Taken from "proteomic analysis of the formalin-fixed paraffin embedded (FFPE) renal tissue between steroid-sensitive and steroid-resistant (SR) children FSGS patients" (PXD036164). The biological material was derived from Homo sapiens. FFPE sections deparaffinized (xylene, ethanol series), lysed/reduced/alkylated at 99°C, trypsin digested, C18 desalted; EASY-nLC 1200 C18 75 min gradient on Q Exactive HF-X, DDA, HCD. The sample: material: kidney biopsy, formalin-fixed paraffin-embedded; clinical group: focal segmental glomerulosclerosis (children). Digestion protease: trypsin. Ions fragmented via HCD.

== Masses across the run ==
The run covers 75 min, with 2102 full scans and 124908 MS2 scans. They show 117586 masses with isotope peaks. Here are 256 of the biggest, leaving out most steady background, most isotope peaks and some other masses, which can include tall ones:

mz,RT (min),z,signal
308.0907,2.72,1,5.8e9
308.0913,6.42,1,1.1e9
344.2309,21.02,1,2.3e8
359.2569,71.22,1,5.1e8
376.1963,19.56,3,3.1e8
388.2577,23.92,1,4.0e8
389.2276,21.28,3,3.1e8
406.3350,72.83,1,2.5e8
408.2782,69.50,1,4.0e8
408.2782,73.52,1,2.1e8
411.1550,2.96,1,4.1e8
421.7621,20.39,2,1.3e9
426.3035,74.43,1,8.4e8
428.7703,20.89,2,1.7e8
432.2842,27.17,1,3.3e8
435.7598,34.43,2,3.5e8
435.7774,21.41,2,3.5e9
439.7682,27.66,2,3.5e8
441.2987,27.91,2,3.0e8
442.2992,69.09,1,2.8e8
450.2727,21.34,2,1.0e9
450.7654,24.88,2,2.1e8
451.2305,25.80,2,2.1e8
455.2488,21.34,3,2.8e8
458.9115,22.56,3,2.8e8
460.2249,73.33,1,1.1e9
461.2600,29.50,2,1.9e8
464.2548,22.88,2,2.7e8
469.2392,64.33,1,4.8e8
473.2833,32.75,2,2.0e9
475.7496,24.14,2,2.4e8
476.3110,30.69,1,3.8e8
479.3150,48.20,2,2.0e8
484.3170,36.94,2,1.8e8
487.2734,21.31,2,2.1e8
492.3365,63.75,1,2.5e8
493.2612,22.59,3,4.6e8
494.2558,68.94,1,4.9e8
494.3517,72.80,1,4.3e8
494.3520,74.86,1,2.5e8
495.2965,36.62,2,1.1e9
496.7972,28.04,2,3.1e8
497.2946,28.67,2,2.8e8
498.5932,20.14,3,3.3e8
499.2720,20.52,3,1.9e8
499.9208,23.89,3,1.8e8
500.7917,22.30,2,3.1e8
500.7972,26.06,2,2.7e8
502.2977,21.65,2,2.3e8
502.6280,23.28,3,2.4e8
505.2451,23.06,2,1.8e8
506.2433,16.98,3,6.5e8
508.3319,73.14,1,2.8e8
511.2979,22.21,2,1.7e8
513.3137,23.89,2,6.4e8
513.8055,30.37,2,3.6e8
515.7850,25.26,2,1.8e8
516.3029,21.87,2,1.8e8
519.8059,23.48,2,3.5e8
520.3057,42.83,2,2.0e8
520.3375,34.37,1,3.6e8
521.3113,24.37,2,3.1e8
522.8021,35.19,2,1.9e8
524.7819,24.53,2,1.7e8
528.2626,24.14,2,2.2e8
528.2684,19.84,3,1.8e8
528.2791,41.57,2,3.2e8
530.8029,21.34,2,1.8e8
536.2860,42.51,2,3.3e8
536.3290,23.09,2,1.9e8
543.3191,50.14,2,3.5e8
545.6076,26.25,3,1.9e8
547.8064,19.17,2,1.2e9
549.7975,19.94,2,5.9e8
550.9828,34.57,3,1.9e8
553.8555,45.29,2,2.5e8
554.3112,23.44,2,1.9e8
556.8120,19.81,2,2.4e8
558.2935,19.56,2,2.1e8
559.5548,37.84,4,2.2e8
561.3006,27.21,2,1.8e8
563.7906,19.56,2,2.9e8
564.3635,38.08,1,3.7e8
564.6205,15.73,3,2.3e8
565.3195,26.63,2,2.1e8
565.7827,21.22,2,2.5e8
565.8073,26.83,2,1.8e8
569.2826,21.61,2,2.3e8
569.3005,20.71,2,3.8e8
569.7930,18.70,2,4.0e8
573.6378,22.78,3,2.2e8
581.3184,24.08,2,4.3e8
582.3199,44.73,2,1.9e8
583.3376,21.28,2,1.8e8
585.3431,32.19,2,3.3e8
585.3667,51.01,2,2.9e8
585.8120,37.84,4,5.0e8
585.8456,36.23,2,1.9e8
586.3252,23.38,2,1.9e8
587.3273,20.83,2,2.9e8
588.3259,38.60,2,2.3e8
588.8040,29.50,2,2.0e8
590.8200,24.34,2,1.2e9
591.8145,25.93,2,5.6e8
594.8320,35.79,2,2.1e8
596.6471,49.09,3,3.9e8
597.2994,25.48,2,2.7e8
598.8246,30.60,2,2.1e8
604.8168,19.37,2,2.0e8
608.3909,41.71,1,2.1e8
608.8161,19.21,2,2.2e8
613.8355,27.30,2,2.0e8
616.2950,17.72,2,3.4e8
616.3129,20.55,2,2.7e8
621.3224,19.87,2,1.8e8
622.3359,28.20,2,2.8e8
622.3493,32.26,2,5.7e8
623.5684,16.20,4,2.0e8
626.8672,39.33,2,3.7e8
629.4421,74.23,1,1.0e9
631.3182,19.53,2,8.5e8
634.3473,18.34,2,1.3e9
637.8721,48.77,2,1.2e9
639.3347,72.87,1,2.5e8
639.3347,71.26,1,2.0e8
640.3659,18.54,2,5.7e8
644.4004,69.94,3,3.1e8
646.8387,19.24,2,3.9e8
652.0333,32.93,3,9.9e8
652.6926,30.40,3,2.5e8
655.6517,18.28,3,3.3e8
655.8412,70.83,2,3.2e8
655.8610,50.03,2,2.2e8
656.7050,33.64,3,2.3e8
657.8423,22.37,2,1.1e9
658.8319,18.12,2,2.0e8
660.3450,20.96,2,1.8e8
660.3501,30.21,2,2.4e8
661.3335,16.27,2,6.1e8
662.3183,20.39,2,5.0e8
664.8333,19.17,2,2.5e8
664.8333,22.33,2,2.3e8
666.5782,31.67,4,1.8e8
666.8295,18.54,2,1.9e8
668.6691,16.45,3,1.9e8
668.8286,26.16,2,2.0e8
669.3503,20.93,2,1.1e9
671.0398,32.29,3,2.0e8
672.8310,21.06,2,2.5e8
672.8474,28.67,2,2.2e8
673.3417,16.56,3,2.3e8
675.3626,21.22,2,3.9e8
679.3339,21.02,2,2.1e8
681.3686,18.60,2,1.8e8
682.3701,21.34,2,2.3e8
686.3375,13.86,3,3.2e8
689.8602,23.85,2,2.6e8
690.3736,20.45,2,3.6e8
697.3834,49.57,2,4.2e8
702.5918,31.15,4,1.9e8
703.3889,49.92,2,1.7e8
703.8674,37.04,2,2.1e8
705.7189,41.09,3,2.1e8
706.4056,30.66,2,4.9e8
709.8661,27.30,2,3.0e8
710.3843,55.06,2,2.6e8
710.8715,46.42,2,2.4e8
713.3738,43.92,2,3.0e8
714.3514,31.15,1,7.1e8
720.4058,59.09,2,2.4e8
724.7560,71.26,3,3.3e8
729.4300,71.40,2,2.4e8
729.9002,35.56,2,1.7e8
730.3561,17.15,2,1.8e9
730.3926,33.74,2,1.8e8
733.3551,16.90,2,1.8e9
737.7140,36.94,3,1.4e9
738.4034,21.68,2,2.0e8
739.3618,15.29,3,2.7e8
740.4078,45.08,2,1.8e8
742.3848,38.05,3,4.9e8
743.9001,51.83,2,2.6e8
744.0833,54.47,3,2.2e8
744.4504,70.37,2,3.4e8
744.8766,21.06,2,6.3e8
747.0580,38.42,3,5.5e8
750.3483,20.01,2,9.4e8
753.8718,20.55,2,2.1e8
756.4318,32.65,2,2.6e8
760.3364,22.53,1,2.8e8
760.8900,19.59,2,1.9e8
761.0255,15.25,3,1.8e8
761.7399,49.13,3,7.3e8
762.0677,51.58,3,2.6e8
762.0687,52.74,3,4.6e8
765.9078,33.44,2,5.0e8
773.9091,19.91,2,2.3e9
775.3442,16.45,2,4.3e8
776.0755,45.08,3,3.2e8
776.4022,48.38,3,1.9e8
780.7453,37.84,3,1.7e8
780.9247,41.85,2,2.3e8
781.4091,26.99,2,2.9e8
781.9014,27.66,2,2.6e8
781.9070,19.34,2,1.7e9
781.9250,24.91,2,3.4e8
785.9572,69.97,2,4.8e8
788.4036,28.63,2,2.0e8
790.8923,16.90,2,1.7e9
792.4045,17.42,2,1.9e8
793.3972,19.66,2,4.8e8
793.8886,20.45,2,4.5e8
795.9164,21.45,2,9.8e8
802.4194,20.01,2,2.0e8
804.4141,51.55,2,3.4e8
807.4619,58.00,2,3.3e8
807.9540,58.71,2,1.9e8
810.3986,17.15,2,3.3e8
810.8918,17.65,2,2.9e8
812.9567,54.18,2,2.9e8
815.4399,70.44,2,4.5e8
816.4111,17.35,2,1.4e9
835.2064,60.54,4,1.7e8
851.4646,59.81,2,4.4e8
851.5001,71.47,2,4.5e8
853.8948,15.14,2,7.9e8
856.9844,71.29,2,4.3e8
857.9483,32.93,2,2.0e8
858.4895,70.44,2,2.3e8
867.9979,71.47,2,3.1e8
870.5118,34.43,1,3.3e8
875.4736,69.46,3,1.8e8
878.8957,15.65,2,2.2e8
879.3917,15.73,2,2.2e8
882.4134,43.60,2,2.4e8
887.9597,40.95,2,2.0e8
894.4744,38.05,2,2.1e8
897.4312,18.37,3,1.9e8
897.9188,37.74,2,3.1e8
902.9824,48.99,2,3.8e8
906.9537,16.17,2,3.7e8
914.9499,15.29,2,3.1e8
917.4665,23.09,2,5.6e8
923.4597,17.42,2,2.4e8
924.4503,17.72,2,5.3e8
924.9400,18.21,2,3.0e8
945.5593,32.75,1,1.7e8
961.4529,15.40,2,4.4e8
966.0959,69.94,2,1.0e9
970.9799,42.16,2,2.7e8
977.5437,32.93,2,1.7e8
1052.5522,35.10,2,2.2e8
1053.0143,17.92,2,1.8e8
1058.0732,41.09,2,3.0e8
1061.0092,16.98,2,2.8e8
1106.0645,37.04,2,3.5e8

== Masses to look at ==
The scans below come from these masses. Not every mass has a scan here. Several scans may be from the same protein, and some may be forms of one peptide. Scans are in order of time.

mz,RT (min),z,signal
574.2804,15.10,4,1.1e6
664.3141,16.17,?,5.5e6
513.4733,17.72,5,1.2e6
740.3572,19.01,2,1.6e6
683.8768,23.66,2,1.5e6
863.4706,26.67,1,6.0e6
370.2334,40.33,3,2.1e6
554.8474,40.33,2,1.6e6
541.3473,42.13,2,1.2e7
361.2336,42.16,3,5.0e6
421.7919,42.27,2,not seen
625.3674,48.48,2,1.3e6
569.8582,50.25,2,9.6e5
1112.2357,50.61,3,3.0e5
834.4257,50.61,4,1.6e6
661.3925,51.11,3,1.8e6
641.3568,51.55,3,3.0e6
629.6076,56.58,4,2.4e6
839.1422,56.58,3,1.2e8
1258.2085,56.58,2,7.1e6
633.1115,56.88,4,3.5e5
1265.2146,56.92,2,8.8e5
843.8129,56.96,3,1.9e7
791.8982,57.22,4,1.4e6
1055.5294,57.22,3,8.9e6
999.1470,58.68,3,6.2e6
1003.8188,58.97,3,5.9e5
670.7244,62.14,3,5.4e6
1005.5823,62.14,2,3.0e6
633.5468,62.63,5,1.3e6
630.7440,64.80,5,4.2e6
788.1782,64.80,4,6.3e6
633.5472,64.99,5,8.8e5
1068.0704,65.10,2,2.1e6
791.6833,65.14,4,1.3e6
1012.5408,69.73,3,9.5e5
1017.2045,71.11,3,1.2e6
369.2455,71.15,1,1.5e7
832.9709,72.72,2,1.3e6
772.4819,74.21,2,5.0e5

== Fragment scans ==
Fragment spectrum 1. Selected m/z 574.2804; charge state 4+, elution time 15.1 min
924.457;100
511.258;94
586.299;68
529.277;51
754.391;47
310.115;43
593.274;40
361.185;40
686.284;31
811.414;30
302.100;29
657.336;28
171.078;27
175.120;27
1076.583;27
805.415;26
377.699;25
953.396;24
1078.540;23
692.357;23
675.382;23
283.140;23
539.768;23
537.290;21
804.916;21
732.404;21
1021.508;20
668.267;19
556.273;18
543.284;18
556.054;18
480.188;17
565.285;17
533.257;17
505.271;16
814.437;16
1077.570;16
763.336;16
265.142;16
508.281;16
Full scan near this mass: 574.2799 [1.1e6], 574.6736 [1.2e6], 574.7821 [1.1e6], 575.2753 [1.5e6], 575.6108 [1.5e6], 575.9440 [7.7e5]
Fragment annotation: none
Suggested sequence: unassigned

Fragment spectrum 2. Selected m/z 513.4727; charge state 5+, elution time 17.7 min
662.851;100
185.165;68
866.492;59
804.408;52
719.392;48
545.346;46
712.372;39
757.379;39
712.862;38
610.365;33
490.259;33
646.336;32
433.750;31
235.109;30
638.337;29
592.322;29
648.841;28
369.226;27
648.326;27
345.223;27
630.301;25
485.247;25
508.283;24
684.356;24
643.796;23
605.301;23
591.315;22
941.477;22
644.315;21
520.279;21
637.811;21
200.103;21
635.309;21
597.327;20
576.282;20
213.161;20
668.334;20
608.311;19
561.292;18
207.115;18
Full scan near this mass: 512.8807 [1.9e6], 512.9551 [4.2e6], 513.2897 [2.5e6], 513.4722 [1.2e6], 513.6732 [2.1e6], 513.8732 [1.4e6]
Fragment annotation: y8 866.49 | y5 545.35 | y8(2+) 433.75 | y3 345.22 | b10(2+) 643.80 | b16(2+) 941.48
Suggested sequence: KPVDEYK[Methyl]DC[Carbamidomethyl]HLAQVPSHTVVAR
Est. probability: 0.15
Alternatives: K[Methyl]PVDEYKDC[Carbamidomethyl]HLAQVPSHTVVAR (0.15)
Source protein: Serotransferrin (TF, P02787), if the peptide is right

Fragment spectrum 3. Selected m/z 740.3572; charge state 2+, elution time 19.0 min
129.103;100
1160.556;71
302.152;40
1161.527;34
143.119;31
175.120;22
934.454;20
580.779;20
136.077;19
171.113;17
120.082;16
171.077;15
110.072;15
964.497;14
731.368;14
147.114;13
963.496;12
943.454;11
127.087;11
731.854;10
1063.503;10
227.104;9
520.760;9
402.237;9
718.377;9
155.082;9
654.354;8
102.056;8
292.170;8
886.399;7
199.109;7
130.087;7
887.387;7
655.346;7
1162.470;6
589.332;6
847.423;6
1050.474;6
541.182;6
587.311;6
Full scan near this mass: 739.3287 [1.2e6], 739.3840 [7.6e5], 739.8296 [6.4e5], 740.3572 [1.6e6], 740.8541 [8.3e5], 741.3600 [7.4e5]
Fragment annotation: y10 1160.56 | b2-H2O 302.15 | y1 175.12 | y8 934.45 | y10(2+) 580.78 | immonium Y 136.08 | y9 1063.50 | y6 718.38 | immonium E 102.06 | a2 292.17 | y5 589.33 | y7 847.42
Suggested sequence: [Formyl]-YKPESEELTAER
Est. probability: 0.55
Alternatives: YK[Formyl]PESEELTAER (0.30)
Source protein: Protein disulfide-isomerase (P4HB, P07237)

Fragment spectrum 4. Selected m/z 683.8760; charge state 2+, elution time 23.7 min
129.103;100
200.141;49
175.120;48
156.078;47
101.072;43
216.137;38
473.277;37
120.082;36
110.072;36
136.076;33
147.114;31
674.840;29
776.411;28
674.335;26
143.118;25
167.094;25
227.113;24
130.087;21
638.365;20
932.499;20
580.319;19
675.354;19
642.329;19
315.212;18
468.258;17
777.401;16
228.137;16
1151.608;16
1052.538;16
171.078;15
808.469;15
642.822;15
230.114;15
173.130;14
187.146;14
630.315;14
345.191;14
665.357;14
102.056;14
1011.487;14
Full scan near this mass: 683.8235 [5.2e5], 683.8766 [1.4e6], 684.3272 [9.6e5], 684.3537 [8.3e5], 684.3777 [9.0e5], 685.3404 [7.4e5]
Fragment annotation: y1 156.08 | immonium Q 101.07 | b2 216.14 | immonium H 110.07 | y2 227.11 | y6 638.37 | p-NH3(2+) 675.35 | y4 468.26 | y11 1151.61 | y10 1052.54 | y8 808.47 | b6 630.32 | immonium E 102.06
Suggested sequence: SKVDEAVAVLQAH
Est. probability: 0.99
Source protein: Polyadenylate-binding protein 1 (PABPC1, P11940) (or a close relative)

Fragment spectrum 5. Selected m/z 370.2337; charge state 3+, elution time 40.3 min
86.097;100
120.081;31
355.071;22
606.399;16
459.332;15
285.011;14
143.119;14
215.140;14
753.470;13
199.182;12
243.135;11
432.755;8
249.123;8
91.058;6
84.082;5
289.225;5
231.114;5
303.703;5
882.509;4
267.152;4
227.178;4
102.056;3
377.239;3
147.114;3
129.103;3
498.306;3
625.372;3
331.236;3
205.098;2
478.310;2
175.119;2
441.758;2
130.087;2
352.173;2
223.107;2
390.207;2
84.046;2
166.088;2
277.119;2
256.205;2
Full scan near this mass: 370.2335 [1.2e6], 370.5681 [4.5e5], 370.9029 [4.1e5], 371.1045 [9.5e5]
Fragment annotation: immonium L/I 86.10 | immonium F 120.08 | y5 606.40 | y4 459.33 | int LE-CO 215.14 | y6 753.47 | a2 199.18 | int LE 243.14 | y7-H2O(2+) 432.76 | int EF-CO 249.12 | immonium K-NH3 84.08 | y2 289.23 | y5(2+) 303.70 | y7 882.51 | b2 227.18 | immonium E 102.06 | y6(2+) 377.24 | y1 147.11 | y1-H2O 129.10 | y8(2+) 498.31 | int FG 205.10 | y7(2+) 441.76 | y1-NH3 130.09 | int LEF 390.21 | immonium E-H2O 84.05 | int EF 277.12 | int LK[Methyl] 256.21
Suggested sequence: ILEFFGLK[Methyl]K
Est. probability: 0.90
Source protein: Protein disulfide-isomerase (P4HB, P07237)

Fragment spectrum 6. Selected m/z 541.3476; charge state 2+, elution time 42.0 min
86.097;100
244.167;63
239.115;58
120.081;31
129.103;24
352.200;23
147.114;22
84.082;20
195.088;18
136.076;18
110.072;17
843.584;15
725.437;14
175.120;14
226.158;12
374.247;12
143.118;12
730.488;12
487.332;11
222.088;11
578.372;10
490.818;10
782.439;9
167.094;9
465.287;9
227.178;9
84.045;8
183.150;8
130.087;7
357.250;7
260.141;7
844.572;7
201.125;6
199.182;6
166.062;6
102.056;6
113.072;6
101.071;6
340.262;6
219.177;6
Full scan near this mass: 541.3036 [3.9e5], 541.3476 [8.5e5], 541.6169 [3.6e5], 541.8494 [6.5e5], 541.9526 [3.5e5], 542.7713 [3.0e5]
Fragment annotation: immonium L/I 86.10 | y2 244.17 | b2 239.12 | immonium F 120.08 | y1-H2O 129.10 | b3 352.20 | y1 147.11 | immonium K-NH3 84.08 | immonium H 110.07 | y7 843.58 | b6 725.44 | y2-H2O 226.16 | int LLF 374.25 | y6 730.49 | int ILLF 487.33 | b5 578.37 | y8(2+) 490.82 | b4 465.29 | int IL 227.18 | y1-NH3 130.09 | y3 357.25 | int IL-CO 199.18 | int ILL 340.26
Suggested sequence: THILLFLPK
Est. probability: 0.99
Source protein: Protein disulfide-isomerase (P4HB, P07237)

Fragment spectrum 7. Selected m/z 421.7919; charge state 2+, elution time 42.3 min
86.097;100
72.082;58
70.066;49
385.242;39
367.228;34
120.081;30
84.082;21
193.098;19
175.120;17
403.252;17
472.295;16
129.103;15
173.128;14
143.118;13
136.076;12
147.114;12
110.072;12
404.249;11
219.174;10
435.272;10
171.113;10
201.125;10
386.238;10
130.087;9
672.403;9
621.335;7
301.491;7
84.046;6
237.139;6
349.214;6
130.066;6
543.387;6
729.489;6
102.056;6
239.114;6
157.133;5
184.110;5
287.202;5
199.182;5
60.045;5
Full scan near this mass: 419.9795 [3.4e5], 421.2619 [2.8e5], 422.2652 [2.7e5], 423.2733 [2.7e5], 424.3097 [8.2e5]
Fragment annotation: immonium L/I 86.10 | immonium V 72.08 | immonium K-NH3 84.08 | y1-H2O 129.10 | a2 173.13 | y1 147.11 | b2 201.13 | y1-NH3 130.09 | y5 543.39 | y7 729.49 | immonium S 60.05
Suggested sequence: LSVLLGLK
Est. probability: 0.98
Source protein: ADP-ribosylation factor-like protein 6 (ARL6, Q9H0F7)

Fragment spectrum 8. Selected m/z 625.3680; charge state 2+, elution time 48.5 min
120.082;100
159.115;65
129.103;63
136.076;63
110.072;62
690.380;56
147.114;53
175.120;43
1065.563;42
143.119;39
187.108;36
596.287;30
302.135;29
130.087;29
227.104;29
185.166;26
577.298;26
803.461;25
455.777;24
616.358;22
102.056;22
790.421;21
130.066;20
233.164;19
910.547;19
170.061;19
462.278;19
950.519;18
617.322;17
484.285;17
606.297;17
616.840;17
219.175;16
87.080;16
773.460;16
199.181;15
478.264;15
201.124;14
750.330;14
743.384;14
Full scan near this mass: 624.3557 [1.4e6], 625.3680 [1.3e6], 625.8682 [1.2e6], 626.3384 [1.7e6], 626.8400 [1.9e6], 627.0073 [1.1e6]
Fragment annotation: y1-H2O 129.10 | immonium H 110.07 | y1 147.11 | y1-NH3 130.09 | b2 227.10 | y8(2+) 455.78 | p-H2O(2+) 616.36 | a1 102.06 | b7 790.42 | y8 910.55 | b5 606.30
Suggested sequence: [Formyl]-TPLHEIALSIK
Est. probability: 0.55
Alternatives: T[Formyl]PLHEIALSIK (0.10)
Source protein: ATP-dependent RNA helicase A (DHX9, Q08211), if the peptide is right

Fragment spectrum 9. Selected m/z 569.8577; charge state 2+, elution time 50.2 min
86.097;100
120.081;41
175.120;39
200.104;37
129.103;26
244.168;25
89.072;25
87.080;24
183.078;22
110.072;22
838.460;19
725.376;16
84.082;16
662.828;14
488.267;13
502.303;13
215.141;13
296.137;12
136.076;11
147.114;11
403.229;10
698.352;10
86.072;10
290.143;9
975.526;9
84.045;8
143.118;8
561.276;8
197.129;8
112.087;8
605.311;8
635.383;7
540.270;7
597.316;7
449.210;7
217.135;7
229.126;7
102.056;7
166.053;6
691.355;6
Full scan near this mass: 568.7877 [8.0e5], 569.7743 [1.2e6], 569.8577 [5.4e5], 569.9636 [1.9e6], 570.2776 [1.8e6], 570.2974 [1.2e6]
Fragment annotation: immonium L/I 86.10 | immonium F 120.08 | y1-H2O 129.10 | y2 244.17 | immonium H 110.07 | immonium K-NH3 84.08 | b2 296.14 | y1 147.11 | b5 635.38
Suggested sequence: TH[Carbamidomethyl]ILLFLPK
Est. probability: 0.25
Alternatives: [Carbamidomethyl]-THILLFLPK (0.05)
Source protein: Protein disulfide-isomerase (P4HB, P07237), if the peptide is right

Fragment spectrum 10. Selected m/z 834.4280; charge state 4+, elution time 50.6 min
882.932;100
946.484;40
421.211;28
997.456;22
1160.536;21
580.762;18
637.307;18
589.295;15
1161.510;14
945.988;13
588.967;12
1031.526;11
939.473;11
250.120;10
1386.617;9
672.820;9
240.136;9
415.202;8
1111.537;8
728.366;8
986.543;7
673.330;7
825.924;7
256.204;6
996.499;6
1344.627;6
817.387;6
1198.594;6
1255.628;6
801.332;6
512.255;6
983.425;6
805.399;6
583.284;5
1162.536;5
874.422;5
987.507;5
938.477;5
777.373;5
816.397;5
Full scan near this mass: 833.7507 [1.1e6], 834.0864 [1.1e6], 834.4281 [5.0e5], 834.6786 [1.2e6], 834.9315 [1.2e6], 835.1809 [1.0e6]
Fragment annotation: y16(2+) 882.93 | b10 997.46 | y16(3+) 588.97 | y19(2+) 1031.53 | y17(2+) 939.47 | y13(2+) 728.37 | b13 1344.63 | b8 801.33 | y16-NH3(2+) 874.42 | y18-NH3(2+) 987.51 | y14-NH3(2+) 777.37
Suggested sequence: SPEEGAETPVYLALLPPDAEGPHGQFVSEK[Methyl]R
Est. probability: 0.25
Alternatives: SPEEGAETPVYLALLPPDAEGPHGQFVSE[Methyl]KR (0.10)
Source protein: Carbonyl reductase [NADPH] 1 (CBR1, P16152), if the peptide is right

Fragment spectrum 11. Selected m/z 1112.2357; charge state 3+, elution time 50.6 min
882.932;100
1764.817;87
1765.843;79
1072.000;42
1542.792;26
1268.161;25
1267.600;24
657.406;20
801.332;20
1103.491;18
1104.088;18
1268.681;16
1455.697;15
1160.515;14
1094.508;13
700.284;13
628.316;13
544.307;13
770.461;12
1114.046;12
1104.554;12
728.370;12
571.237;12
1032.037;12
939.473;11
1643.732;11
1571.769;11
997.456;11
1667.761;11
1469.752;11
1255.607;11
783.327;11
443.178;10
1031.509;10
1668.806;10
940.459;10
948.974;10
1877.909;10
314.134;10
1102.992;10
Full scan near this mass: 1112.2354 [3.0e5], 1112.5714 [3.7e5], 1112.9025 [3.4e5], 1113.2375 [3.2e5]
Fragment annotation: y16(2+) 882.93 | b8 801.33 | b11 1160.52 | b7 700.28 | y13(2+) 728.37 | b6 571.24 | y17(2+) 939.47 | b30-H2O(2+) 1571.77 | b10 997.46 | b12-H2O 1255.61 | b8-H2O 783.33 | b4 443.18 | b3 314.13
Suggested sequence: SPEEGAETPVYLALLPPDAEGPHGQFVSEK[Methyl]R
Est. probability: 0.20
Alternatives: SPEEGAETPVYLALLPPDAE[Methyl]GPHGQFVSEKR (0.05); SPEEGAETPVYLALLPPDAEGPHGQFVSE[Methyl]KR (0.05)
Source protein: Carbonyl reductase [NADPH] 1 (CBR1, P16152), if the peptide is right

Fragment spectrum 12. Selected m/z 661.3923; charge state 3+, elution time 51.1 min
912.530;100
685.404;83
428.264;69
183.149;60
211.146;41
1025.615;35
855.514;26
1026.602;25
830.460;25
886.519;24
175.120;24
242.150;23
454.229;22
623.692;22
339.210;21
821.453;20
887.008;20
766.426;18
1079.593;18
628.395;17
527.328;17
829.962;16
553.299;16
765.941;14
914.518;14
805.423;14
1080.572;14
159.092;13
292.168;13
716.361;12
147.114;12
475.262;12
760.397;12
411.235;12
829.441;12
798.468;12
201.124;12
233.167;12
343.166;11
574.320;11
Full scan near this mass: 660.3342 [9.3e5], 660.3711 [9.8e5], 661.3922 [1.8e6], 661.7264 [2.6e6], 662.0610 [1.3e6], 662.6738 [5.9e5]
Fragment annotation: y10 912.53 | y7 685.40 | y4 428.26 | a2 183.15 | b2 211.15 | y11 1025.62 | y9 855.51 | y16(2+) iso1 830.46 | y17(2+) 886.52 | y1 175.12 | int LQ 242.15 | int PLQD 454.23 | y18(3+) 623.69 | y16-NH3(2+) 821.45 | y5 527.33 | y16(2+) 829.96 | int PLQDV 553.30 | y15(2+) 765.94 | int YK 292.17 | int PLQDVY 716.36 | y4-NH3 411.24 | b7 829.44 | int TV 201.12 | int QDV 343.17
Suggested sequence: LPLQDVYKIGGIGTVPVGR
Est. probability: 0.99
Source protein: Elongation factor 1-alpha 1 (EEF1A1, P68104) (or a close relative)

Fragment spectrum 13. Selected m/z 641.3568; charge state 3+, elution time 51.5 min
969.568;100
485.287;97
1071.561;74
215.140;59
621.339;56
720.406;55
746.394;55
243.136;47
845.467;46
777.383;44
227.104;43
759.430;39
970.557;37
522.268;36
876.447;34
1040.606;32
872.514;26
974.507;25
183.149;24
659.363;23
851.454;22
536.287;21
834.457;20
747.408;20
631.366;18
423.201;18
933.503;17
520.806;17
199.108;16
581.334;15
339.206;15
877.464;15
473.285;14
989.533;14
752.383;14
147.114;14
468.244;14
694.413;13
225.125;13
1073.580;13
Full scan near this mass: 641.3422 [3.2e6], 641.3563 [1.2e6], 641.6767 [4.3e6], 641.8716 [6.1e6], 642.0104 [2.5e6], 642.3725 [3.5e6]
Fragment annotation: none
Suggested sequence: not identified

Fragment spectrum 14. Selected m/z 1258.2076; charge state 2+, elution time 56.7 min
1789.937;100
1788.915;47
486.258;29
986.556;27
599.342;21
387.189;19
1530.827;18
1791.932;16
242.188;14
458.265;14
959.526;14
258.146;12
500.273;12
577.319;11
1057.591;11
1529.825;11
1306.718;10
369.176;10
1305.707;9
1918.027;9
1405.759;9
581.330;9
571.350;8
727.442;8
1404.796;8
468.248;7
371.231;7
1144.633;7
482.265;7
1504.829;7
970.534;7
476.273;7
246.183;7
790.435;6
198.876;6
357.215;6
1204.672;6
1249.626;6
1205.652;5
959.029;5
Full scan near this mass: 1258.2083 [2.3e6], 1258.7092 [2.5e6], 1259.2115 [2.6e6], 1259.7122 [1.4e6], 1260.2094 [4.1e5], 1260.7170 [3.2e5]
Fragment annotation: b5 486.26 | y9 986.56 | b6 599.34 | b4 387.19 | int LK 242.19 | y4-H2O 458.27 | int TGV 258.15 | y5 577.32 | y10 1057.59 | y12 iso1 1306.72 | b4-H2O 369.18 | y12 1305.71 | b6-H2O 581.33 | a6 571.35 | b7 727.44 | b5-H2O 468.25 | int TGVL 371.23 | y4 476.27 | y2 246.18 | y7 790.44 | y3-H2O 357.22 | y11 1204.67 | y18(2+) 959.03
Suggested sequence: VETGVLKPGMVVTFAPVNVTTEVK
Est. probability: 0.99
Source protein: Elongation factor 1-alpha 1 (EEF1A1, P68104) (or a close relative)

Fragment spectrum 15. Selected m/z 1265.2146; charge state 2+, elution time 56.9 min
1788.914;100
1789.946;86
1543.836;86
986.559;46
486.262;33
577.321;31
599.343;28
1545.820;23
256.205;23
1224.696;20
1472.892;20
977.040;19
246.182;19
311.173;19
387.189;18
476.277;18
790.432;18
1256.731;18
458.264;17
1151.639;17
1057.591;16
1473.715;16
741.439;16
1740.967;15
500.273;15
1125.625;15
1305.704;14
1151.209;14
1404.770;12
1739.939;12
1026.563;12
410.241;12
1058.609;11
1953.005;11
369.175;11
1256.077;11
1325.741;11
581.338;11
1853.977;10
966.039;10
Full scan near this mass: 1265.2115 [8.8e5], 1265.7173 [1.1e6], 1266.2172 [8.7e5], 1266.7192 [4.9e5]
Against scan 14, this peptide measures about 14.01 Da heavier. Recurring here: that scan's b6, y2, y4, y5, y7, y9, y10 and y12. Shifted by that mass, divided by the ion's charge: that scan's b7 to 741.44, y18(2+) to 966.04.
Fragment annotation: b15 1543.84 | y9 986.56 | b5 486.26 | y5 577.32 | b6 599.34 | int LK[Methyl] 256.21 | b12 1224.70 | b19(2+) 977.04 | y2 246.18 | int PVN 311.17 | b4 387.19 | y4 476.28 | y7 790.43 | y4-H2O 458.26 | y10 1057.59 | b7 741.44 | b11 1125.63 | y12 1305.70 | y13 1404.77 | b10 1026.56 | int PVNV 410.24 | b4-H2O 369.18 | b13 1325.74 | b6-H2O 581.34 | y18(2+) 966.04
Suggested sequence: VETGVLK[Methyl]PGMVVTFAPVNVTTEVK
Est. probability: 0.90
Source protein: Elongation factor 1-alpha 1 (EEF1A1, P68104) (or a close relative)

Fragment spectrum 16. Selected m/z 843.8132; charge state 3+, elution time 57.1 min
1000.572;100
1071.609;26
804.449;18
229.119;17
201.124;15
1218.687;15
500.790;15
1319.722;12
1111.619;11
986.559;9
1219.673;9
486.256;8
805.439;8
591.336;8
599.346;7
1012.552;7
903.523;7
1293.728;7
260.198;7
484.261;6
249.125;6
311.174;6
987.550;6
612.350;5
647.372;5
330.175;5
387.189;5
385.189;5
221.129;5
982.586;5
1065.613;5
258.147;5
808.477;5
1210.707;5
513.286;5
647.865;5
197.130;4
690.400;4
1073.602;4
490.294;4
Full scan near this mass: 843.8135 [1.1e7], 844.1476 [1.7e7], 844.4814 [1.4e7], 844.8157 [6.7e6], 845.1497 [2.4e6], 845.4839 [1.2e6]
The same neutral mass as scan 15, in a different charge state and at about the same time. A modification may sit on another residue here, which would move the fragments between the two sites. Shared peaks include that scan's b4, b5 and b6.
Fragment annotation: y9 1000.57 | y10 1071.61 | y7 804.45 | b2 229.12 | a2 201.12 | y11 1218.69 | y9(2+) 500.79 | y12 1319.72 | b11 1111.62 | b5 486.26 | b16-NH3(2+) 805.44 | y5 591.34 | b6 599.35 | b10 1012.55 | y8 903.52 | b13-H2O 1293.73 | y2 260.20 | int PGMVV 484.26 | int TF 249.13 | int PVN 311.17 | b13-H2O(2+) 647.37 | b4 387.19 | int PGMV 385.19 | int TF-CO 221.13 | int TGV 258.15 | b12 1210.71 | b13-NH3(2+) 647.87 | int PV 197.13 | y6 690.40 | y4 490.29
Suggested sequence: VETGVLKPGMVVTFAPVNVTTEVK[Methyl]
Est. probability: 0.65
Alternatives: VETGVLKPGMVVTFAPVNVTTE[Methyl]VK (0.15)
Source protein: Elongation factor 1-alpha 1 (EEF1A1, P68104) (or a close relative)

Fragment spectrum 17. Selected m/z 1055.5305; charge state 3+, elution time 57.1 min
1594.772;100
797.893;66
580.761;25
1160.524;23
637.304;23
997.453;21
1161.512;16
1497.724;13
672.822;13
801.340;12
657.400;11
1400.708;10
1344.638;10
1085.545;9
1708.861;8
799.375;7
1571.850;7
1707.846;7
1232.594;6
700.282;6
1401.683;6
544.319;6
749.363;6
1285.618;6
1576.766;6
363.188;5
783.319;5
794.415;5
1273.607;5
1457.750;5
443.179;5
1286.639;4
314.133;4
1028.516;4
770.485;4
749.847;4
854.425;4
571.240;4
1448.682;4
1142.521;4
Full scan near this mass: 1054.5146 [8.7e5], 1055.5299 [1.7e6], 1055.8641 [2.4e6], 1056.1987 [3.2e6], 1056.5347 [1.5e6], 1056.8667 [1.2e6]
Fragment annotation: y15 1594.77 | y15(2+) 797.89 | b11 1160.52 | b10 997.45 | y14 1497.72 | b8 801.34 | int PVYLAL 657.40 | b13 1344.64 | y10 1085.55 | y16 iso1 1708.86 | y16 1707.85 | b7 700.28 | b27(2+) 1401.68 | int PVYLA 544.32 | y14(2+) 749.36 | y12 1285.62 | y15-H2O 1576.77 | y3 363.19 | b8-H2O 783.32 | y7 794.42 | b12 1273.61 | b14 1457.75 | b4 443.18 | b3 314.13 | y9 1028.52 | y16(2+) 854.43 | b6 571.24 | b11-H2O 1142.52
Suggested sequence: SPEEGAETPVYLALLPPDAEGPHGQFVSEK
Est. probability: 0.95
Source protein: Carbonyl reductase [NADPH] 1 (CBR1, P16152)

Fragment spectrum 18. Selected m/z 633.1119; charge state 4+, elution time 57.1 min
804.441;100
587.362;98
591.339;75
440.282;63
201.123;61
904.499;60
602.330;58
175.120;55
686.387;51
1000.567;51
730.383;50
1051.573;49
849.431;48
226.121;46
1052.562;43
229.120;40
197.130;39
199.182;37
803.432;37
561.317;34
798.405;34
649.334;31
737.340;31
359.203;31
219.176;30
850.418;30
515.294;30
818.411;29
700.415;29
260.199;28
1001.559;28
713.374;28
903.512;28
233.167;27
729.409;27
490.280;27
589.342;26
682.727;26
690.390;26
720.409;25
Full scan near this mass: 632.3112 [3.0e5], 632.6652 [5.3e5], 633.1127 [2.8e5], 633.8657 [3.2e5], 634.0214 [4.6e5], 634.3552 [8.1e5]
Fragment annotation: y7 804.44 | y5 591.34 | a2 201.12 | y9 1000.57 | b2 229.12 | y2 260.20 | y8 903.51 | y4 490.28 | y6 690.39
Suggested sequence: VETGVLKPGMVVTFAPVNVTTEVK[Methyl]
Est. probability: 0.20
Alternatives: VETGVLKPGMVVTFAPVNVTTE[Methyl]VK (0.15)
Source protein: Elongation factor 1-alpha 1 (EEF1A1, P68104) (or a close relative), if the peptide is right

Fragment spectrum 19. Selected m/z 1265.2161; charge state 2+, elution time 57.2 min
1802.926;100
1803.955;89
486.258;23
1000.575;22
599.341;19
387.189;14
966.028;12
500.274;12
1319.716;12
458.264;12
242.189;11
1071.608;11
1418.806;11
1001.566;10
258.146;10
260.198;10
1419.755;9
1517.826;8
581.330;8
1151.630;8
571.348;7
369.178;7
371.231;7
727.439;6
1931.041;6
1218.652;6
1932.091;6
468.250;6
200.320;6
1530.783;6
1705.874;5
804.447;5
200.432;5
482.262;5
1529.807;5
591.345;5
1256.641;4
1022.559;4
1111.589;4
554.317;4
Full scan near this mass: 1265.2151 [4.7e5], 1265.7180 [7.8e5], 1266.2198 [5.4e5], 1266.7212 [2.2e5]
Fragment annotation: b5 486.26 | y9 1000.58 | b6 599.34 | b4 387.19 | y18(2+) 966.03 | y12 1319.72 | a5 458.26 | y2-H2O 242.19 | y10 1071.61 | y13 1418.81 | int TGV 258.15 | y2 260.20 | b6-H2O 581.33 | a6 571.35 | b4-H2O 369.18 | y3-H2O 371.23 | b7 727.44 | y18 1931.04 | y11 1218.65 | b5-H2O 468.25 | y7 804.45 | y5 591.35 | y19(2+) 1022.56
Suggested sequence: VETGVLKPGMVVTFAPVNVTTEVK[Methyl]
Est. probability: 0.35
Source protein: Elongation factor 1-alpha 1 (EEF1A1, P68104) (or a close relative), if the peptide is right

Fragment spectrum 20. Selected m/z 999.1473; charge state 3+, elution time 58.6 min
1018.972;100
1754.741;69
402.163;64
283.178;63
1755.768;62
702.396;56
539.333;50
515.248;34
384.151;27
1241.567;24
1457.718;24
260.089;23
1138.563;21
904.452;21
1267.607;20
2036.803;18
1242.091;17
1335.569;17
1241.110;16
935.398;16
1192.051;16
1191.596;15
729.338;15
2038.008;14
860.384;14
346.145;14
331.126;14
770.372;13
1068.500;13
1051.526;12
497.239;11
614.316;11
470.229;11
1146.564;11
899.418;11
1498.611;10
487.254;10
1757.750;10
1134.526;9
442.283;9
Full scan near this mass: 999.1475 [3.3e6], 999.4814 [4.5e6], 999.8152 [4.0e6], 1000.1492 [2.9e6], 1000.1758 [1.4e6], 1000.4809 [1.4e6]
Fragment annotation: b5 402.16 | int PGK 283.18 | y6 702.40 | y5 539.33 | b6 515.25 | b5-H2O 384.15 | b3 260.09 | y10 1138.56 | y8 904.45 | y11 1267.61 | b8 729.34 | b9 860.38 | int VDM 346.15 | b4 331.13 | y9 1051.53 | b6-H2O 497.24 | b7 614.32 | a6 487.25 | y4 442.28
Suggested sequence: SGDAAIVDMVPGKPMC[Carbamidomethyl]VESFSDYPPLGR
Est. probability: 0.99
Source protein: Elongation factor 1-alpha 1 (EEF1A1, P68104) (or a close relative)

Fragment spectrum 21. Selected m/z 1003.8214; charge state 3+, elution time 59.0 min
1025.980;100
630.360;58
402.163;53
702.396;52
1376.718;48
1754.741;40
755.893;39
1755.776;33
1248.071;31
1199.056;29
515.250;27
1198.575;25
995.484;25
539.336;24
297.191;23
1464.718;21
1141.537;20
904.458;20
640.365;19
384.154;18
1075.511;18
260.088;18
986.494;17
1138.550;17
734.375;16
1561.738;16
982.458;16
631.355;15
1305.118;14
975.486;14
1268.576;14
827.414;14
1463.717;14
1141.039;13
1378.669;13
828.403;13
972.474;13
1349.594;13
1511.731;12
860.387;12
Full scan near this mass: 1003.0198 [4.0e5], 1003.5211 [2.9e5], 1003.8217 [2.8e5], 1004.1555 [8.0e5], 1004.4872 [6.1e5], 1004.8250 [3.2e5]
Fragment annotation: y18(2+) 1025.98 | b5 402.16 | y6 702.40 | y22(2+) 1248.07 | b6 515.25 | y21(2+) 1198.58 | y5 539.34 | int PGK[Methyl] 297.19 | y20(2+) iso1 1141.54 | y8 904.46 | b5-H2O 384.15 | y19(2+) 1075.51 | b3 260.09 | y10 1138.55 | y20(2+) 1141.04 | b9 860.39
Suggested sequence: SGDAAIVDMVPGK[Methyl]PMC[Carbamidomethyl]VESFSDYPPLGR
Est. probability: 0.25
Alternatives: SGDAAIVDMVPGKPMC[Carbamidomethyl]VE[Methyl]SFSDYPPLGR (0.10)
Source protein: Elongation factor 1-alpha 1 (EEF1A1, P68104) (or a close relative), if the peptide is right

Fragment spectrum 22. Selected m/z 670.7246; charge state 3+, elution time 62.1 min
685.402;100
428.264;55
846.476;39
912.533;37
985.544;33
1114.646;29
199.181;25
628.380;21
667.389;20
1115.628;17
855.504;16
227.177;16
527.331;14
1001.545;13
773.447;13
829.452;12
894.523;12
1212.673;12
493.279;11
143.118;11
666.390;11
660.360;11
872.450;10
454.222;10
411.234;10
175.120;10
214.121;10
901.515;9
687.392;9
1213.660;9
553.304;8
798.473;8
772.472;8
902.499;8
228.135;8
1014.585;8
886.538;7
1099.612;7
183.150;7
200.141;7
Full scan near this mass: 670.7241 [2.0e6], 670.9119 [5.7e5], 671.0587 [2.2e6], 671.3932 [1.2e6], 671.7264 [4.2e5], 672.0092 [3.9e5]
Compared with scan 12, this peptide measures about 28.00 Da heavier. The peaks in common include that scan's b7, y1, y4, y5, y7, y9 and y10.
Fragment annotation: y7 685.40 | y4 428.26 | y10 912.53 | b8 985.54 | y6 628.38 | y7-H2O 667.39 | y9 855.50 | y5 527.33 | b7 829.45 | y10-H2O 894.52 | b11 1212.67 | b8(2+) 493.28 | b6 666.39 | y4-NH3 411.23 | y1 175.12 | int PLQDV 553.30 | int IGG 228.14 | a2 183.15
Suggested sequence: LPLQDVYK[Formyl]IGGIGTVPVGR
Est. probability: 0.90
Source protein: Elongation factor 1-alpha 1 (EEF1A1, P68104) (or a close relative)

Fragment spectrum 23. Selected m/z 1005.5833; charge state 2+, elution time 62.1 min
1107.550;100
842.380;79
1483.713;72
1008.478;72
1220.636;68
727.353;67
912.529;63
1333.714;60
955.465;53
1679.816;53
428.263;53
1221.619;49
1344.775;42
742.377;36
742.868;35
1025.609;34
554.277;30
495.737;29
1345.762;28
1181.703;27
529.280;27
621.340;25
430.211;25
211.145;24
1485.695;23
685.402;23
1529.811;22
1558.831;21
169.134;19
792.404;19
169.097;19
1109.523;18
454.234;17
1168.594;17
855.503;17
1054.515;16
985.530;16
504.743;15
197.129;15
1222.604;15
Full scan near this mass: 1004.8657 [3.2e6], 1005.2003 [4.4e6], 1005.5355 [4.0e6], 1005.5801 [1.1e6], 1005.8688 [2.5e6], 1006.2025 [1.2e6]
The same neutral mass as scan 22, in a different charge state and at about the same time. The peaks in common include that scan's b8, y4, y7, y9 and y10.
Fragment annotation: y10 912.53 | y4 428.26 | y13 1344.78 | y11 1025.61 | y12 1181.70 | b2 211.15 | y7 685.40 | int PLQD 454.23 | y9 855.50 | b8 985.53
Suggested sequence: LPLQDVYK[Formyl]IGGIGTVPVGR
Est. probability: 0.90
Source protein: Elongation factor 1-alpha 1 (EEF1A1, P68104) (or a close relative)

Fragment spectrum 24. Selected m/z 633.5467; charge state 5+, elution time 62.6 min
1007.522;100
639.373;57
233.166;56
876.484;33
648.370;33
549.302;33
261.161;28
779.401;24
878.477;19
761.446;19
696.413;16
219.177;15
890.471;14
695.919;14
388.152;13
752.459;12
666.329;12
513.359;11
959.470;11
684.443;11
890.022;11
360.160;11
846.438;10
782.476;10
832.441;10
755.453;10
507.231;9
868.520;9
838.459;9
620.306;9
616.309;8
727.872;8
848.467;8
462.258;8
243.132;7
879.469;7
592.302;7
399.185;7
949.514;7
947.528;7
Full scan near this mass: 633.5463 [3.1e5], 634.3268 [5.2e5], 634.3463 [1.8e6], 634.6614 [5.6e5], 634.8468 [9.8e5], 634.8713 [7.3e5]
Fragment annotation: y11(2+) 639.37 | y12(2+) 695.92 | y13(2+) 752.46 | y4 513.36 | b10 959.47 | b12-H2O(2+) 592.30
Suggested sequence: K[Methyl]DGNASGTTLLEALDC[Carbamidomethyl]ILPPTRPTDKPLR
Est. probability: 0.25
Alternatives: KD[Methyl]GNASGTTLLEALDC[Carbamidomethyl]ILPPTRPTDKPLR (0.05)
Source protein: Elongation factor 1-alpha 1 (EEF1A1, P68104) (or a close relative), if the peptide is right

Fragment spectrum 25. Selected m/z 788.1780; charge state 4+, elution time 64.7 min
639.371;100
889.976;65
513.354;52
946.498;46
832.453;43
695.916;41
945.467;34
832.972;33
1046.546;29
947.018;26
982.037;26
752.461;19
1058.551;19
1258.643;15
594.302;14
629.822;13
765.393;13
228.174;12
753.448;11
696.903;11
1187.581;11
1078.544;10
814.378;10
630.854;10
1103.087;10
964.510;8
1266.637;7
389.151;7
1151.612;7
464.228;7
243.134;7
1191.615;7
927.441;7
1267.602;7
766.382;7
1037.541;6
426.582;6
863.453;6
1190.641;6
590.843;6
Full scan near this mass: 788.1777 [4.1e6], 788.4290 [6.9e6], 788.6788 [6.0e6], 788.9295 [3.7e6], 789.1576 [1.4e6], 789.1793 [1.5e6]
Fragment annotation: y11(2+) 639.37 | y15(2+) 889.98 | y4 513.35 | y14(2+) 832.45 | y12(2+) 695.92 | b10 945.47 | y18(2+) 1046.55 | y17(2+) 982.04 | y13(2+) 752.46 | b11 1058.55 | b13 1258.64 | b12(2+) 594.30 | b13(2+) 629.82 | b12 1187.58 | b9-H2O 814.38 | y11-NH3(2+) 630.85 | y19(2+) 1103.09 | int LDC[Carbamidomethyl] 389.15 | b10-H2O(2+) 464.23 | int LE 243.13 | b10-H2O 927.44 | y18-H2O(2+) 1037.54 | y11(3+) 426.58 | y10(2+) 590.84
Suggested sequence: KDGNASGTTLLEALDC[Carbamidomethyl]ILPPTRPTDKPLR
Est. probability: 0.90
Source protein: Elongation factor 1-alpha 1 (EEF1A1, P68104) (or a close relative)

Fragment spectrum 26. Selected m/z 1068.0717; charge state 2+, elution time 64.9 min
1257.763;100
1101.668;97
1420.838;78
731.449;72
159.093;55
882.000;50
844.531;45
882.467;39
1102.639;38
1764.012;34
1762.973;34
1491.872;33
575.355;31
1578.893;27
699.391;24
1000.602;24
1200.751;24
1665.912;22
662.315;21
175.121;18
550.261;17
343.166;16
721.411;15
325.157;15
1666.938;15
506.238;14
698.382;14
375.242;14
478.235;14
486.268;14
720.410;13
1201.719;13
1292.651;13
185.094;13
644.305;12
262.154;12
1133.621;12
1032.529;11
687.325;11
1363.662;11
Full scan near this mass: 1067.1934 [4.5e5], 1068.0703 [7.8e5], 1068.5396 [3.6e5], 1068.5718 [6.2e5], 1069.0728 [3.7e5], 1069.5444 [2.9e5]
Fragment annotation: y12 1257.76 | y10 1101.67 | y13 1420.84 | y7 731.45 | immonium W 159.09 | y17(2+) 882.00 | y8 844.53 | y17 1762.97 | y14 1491.87 | y5 575.36 | y15 1578.89 | y9 1000.60 | y11 1200.75 | y16 1665.91 | y1 175.12 | int PSSA 343.17 | y3 375.24 | int PS 185.09 | y2 262.15
Suggested sequence: EGWPSSAYGVTK[Formyl]IGVTVLSR
Est. probability: 0.90
Source protein: Carbonyl reductase [NADPH] 1 (CBR1, P16152)

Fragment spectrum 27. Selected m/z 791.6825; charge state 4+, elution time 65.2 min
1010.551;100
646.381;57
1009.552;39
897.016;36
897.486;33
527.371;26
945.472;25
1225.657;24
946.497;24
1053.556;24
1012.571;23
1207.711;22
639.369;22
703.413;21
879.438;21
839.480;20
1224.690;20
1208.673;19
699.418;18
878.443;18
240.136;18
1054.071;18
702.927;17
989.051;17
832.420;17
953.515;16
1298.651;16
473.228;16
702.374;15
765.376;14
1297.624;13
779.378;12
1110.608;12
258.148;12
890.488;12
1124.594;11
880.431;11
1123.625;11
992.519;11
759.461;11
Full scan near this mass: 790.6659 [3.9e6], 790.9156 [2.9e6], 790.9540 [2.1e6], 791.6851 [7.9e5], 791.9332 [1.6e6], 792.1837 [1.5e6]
Fragment annotation: y11(2+) 646.38 | y4 527.37 | b10 945.47 | y18(2+) 1053.56 | y14(2+) 839.48 | y21-NH3(2+) 1208.67 | y12(2+) 702.93 | y17(2+) 989.05 | y16(2+) 953.52 | b10(2+) 473.23 | b17(2+) 880.43 | y13(2+) 759.46
Suggested sequence: KDGNASGTTLLEALDC[Carbamidomethyl]ILPPTRPTDK[Methyl]PLR
Est. probability: 0.35
Source protein: Elongation factor 1-alpha 1 (EEF1A1, P68104) (or a close relative), if the peptide is right

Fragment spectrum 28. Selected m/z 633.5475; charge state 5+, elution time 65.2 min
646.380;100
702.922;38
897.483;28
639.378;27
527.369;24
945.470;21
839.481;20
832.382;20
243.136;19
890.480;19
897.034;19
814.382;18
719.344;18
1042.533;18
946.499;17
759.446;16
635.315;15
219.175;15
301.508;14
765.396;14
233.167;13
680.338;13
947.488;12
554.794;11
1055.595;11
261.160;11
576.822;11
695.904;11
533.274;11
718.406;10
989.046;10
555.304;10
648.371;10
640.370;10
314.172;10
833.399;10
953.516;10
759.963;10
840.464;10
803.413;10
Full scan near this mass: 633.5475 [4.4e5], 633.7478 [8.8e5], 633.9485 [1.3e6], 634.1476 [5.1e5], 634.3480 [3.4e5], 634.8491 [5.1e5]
Fragment annotation: y11(2+) 646.38 | y12(2+) 702.92 | y4 527.37 | b10 945.47 | y14(2+) 839.48 | b9 832.38 | y17(2+) 989.05 | int LEA 314.17
Suggested sequence: KDGNASGTTLLEALDC[Carbamidomethyl]ILPPTRPTDK[Methyl]PLR
Est. probability: 0.35
Source protein: Elongation factor 1-alpha 1 (EEF1A1, P68104) (or a close relative), if the peptide is right

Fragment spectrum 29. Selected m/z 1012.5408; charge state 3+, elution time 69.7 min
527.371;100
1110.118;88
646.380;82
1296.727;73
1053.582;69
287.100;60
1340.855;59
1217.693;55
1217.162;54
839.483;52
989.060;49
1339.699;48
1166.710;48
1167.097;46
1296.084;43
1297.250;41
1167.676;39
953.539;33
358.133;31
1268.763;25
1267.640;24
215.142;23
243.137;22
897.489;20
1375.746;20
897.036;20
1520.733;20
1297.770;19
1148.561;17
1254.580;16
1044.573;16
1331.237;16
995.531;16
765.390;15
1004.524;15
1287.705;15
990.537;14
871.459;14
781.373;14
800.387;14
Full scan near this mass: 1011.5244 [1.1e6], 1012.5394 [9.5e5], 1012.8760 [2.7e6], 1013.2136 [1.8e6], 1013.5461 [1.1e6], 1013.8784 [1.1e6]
Fragment annotation: y4 527.37 | y19(2+) 1110.12 | y11(2+) 646.38 | y18(2+) 1053.58 | b3 287.10 | y14(2+) 839.48 | y17(2+) 989.06 | y16(2+) 953.54 | b4 358.13 | int TL 215.14 | int LE 243.14 | y18-H2O(2+) 1044.57 | y24-NH3(2+) 1331.24 | y23-NH3(2+) 1287.71
Suggested sequence: DGNASGTTLLEALDC[Carbamidomethyl]ILPPTRPTDK[Methyl]PLR
Est. probability: 0.35
Source protein: Elongation factor 1-alpha 1 (EEF1A1, P68104) (or a close relative), if the peptide is right

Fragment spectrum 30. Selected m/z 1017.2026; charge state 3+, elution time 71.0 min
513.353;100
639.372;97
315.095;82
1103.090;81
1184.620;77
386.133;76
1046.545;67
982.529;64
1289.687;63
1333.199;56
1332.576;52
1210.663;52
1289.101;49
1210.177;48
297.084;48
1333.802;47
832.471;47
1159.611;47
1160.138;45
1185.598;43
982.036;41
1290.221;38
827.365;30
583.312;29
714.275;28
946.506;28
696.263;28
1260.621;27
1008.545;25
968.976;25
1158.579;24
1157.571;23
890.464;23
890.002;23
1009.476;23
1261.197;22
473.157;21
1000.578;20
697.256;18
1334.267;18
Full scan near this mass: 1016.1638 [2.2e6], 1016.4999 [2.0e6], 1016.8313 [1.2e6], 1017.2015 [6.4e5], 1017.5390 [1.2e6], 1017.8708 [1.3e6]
Fragment annotation: y4 513.35 | y11(2+) 639.37 | b3 315.10 | b4 386.13 | y21(2+) 1210.18 | b3-H2O 297.08 | y14(2+) 832.47 | y17(2+) 982.04 | b9-H2O 827.37 | b8-H2O 714.28 | b24-NH3(2+) 1260.62 | b5 473.16
Suggested sequence: [Formyl]-DGNASGTTLLEALDC[Carbamidomethyl]ILPPTRPTDKPLR
Est. probability: 0.40
Source protein: Elongation factor 1-alpha 1 (EEF1A1, P68104) (or a close relative), if the peptide is right

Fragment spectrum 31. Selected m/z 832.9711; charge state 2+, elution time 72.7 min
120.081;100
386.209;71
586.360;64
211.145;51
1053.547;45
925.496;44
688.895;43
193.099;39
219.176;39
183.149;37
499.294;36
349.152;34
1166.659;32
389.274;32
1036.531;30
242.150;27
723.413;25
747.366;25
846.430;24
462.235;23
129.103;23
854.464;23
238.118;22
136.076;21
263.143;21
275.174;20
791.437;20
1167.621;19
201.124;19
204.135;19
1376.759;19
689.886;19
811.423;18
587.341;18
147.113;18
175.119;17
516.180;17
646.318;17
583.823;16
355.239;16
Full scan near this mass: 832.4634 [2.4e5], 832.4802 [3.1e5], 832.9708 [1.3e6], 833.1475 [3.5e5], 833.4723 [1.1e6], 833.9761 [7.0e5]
Fragment annotation: immonium F 120.08 | b3 386.21 | y6 586.36 | int PL 211.15 | y10 1053.55 | y9 925.50 | y13(2+) 688.90 | int PL-CO 183.15 | b4 499.29 | y10-NH3 1036.53 | int IQ 242.15 | y7 723.41 | y1-H2O 129.10 | y8 854.46 | y3 275.17 | y2 204.14 | y13 1376.76 | y1 147.11 | y11(2+) 583.82
Suggested sequence: [Formyl]-LFPLIQAMHPTLAGK
Est. probability: 0.90
Source protein: Polyadenylate-binding protein 1 (PABPC1, P11940) (or a close relative)

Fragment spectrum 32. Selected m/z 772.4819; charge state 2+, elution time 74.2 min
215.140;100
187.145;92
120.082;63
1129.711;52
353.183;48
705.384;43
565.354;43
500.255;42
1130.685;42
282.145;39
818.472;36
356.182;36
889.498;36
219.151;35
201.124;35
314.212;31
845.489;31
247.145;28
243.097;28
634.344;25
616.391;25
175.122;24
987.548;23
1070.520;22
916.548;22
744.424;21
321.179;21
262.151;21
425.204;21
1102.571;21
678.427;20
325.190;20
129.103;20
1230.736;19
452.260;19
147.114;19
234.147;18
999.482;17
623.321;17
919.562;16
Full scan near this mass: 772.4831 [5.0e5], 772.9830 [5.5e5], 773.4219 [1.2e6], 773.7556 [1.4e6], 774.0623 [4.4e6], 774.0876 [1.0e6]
Fragment annotation: b2 215.14 | a2 187.15 | immonium F 120.08 | y10 1129.71 | y10(2+) 565.35 | b3 314.21 | y6 678.43 | y1-H2O 129.10 | y11 1230.74 | y4 452.26 | y1 147.11 | y2 234.15 | y8 919.56
Suggested sequence: TLVTPLQLLLFASK
Est. probability: 0.99
Source protein: ATP-dependent RNA helicase A (DHX9, Q08211)

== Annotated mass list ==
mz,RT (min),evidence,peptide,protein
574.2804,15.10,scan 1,unassigned,-
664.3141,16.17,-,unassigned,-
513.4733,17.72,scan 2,KPVDEYK[Methyl]DC[Carbamidomethyl]HLAQVPSHTVVAR (only a guess),"TF, if the peptide is right"
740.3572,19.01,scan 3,[Formyl]-YKPESEELTAER (site uncertain),P4HB
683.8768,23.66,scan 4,SKVDEAVAVLQAH,PABPC1 (or a close relative)
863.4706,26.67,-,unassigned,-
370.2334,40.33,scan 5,ILEFFGLK[Methyl]K,P4HB
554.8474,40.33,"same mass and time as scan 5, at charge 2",ILEFFGLK[Methyl]K,P4HB
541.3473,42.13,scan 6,THILLFLPK,P4HB
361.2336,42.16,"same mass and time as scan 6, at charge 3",THILLFLPK,P4HB
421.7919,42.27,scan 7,LSVLLGLK,ARL6
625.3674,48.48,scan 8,[Formyl]-TPLHEIALSIK (uncertain),"DHX9, if the peptide is right"
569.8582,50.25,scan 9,TH[Carbamidomethyl]ILLFLPK (only a guess),"P4HB, if the peptide is right"
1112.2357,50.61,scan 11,SPEEGAETPVYLALLPPDAEGPHGQFVSEK[Methyl]R (only a guess),"CBR1, if the peptide is right"
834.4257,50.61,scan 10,SPEEGAETPVYLALLPPDAEGPHGQFVSEK[Methyl]R (only a guess),"CBR1, if the peptide is right"
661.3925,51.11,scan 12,LPLQDVYKIGGIGTVPVGR,EEF1A1 (or a close relative)
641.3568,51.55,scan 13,unassigned,-
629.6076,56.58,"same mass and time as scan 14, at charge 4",VETGVLKPGMVVTFAPVNVTTEVK,EEF1A1 (or a close relative)
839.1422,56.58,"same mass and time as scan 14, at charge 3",VETGVLKPGMVVTFAPVNVTTEVK,EEF1A1 (or a close relative)
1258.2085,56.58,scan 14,VETGVLKPGMVVTFAPVNVTTEVK,EEF1A1 (or a close relative)
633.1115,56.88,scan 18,VETGVLKPGMVVTFAPVNVTTEVK[Methyl] (only a guess),"EEF1A1 (or a close relative), if the peptide is right"
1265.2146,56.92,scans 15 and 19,VETGVLK[Methyl]PGMVVTFAPVNVTTEVK,EEF1A1 (or a close relative)
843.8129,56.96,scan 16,VETGVLKPGMVVTFAPVNVTTEVK[Methyl] (site uncertain),EEF1A1 (or a close relative)
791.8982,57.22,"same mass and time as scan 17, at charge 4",SPEEGAETPVYLALLPPDAEGPHGQFVSEK,CBR1
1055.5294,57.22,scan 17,SPEEGAETPVYLALLPPDAEGPHGQFVSEK,CBR1
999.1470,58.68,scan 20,SGDAAIVDMVPGKPMC[Carbamidomethyl]VESFSDYPPLGR,EEF1A1 (or a close relative)
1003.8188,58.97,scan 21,SGDAAIVDMVPGK[Methyl]PMC[Carbamidomethyl]VESFSDYPPLGR (only a guess),"EEF1A1 (or a close relative), if the peptide is right"
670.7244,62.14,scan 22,LPLQDVYK[Formyl]IGGIGTVPVGR,EEF1A1 (or a close relative)
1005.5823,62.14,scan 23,LPLQDVYK[Formyl]IGGIGTVPVGR,EEF1A1 (or a close relative)
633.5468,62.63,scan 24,K[Methyl]DGNASGTTLLEALDC[Carbamidomethyl]ILPPTRPTDKPLR (only a guess),"EEF1A1 (or a close relative), if the peptide is right"
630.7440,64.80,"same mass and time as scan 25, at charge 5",KDGNASGTTLLEALDC[Carbamidomethyl]ILPPTRPTDKPLR,EEF1A1 (or a close relative)
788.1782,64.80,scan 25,KDGNASGTTLLEALDC[Carbamidomethyl]ILPPTRPTDKPLR,EEF1A1 (or a close relative)
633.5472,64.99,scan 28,KDGNASGTTLLEALDC[Carbamidomethyl]ILPPTRPTDK[Methyl]PLR (only a guess),"EEF1A1 (or a close relative), if the peptide is right"
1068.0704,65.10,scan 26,EGWPSSAYGVTK[Formyl]IGVTVLSR,CBR1
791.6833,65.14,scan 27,KDGNASGTTLLEALDC[Carbamidomethyl]ILPPTRPTDK[Methyl]PLR (only a guess),"EEF1A1 (or a close relative), if the peptide is right"
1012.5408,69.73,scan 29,DGNASGTTLLEALDC[Carbamidomethyl]ILPPTRPTDK[Methyl]PLR (only a guess),"EEF1A1 (or a close relative), if the peptide is right"
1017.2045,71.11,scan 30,[Formyl]-DGNASGTTLLEALDC[Carbamidomethyl]ILPPTRPTDKPLR (only a guess),"EEF1A1 (or a close relative), if the peptide is right"
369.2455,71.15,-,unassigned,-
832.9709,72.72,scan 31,[Formyl]-LFPLIQAMHPTLAGK,PABPC1 (or a close relative)
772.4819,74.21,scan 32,TLVTPLQLLLFASK,DHX9

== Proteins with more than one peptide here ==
- Scans 3, 5 and 6: 3 peptides of Protein disulfide-isomerase (P4HB, P07237). These scans cover residues 255-263, 301-309 and 327-338 of its 508 residues. Scan 9 may belong here too.
- Scans 4 and 31: 2 peptides of Polyadenylate-binding protein 1 (PABPC1, P11940). These scans cover residues 566-580 and 605-617 of its 636 residues. Each could also come from a close relative.
- Scans 12, 14, 15, 16, 20, 22, 23 and 25: 4 peptides of Elongation factor 1-alpha 1 (EEF1A1, P68104). These scans cover residues 219-290 and 396-423 of its 462 residues. Each could also come from a close relative. Scans 18, 19, 21, 24, 27, 28, 29 and 30 may belong here too.
- Scans 17 and 26: 2 peptides of Carbonyl reductase [NADPH] 1 (CBR1, P16152). These scans cover residues 187-206 and 243-272 of its 277 residues. Scans 10 and 11 may belong here too.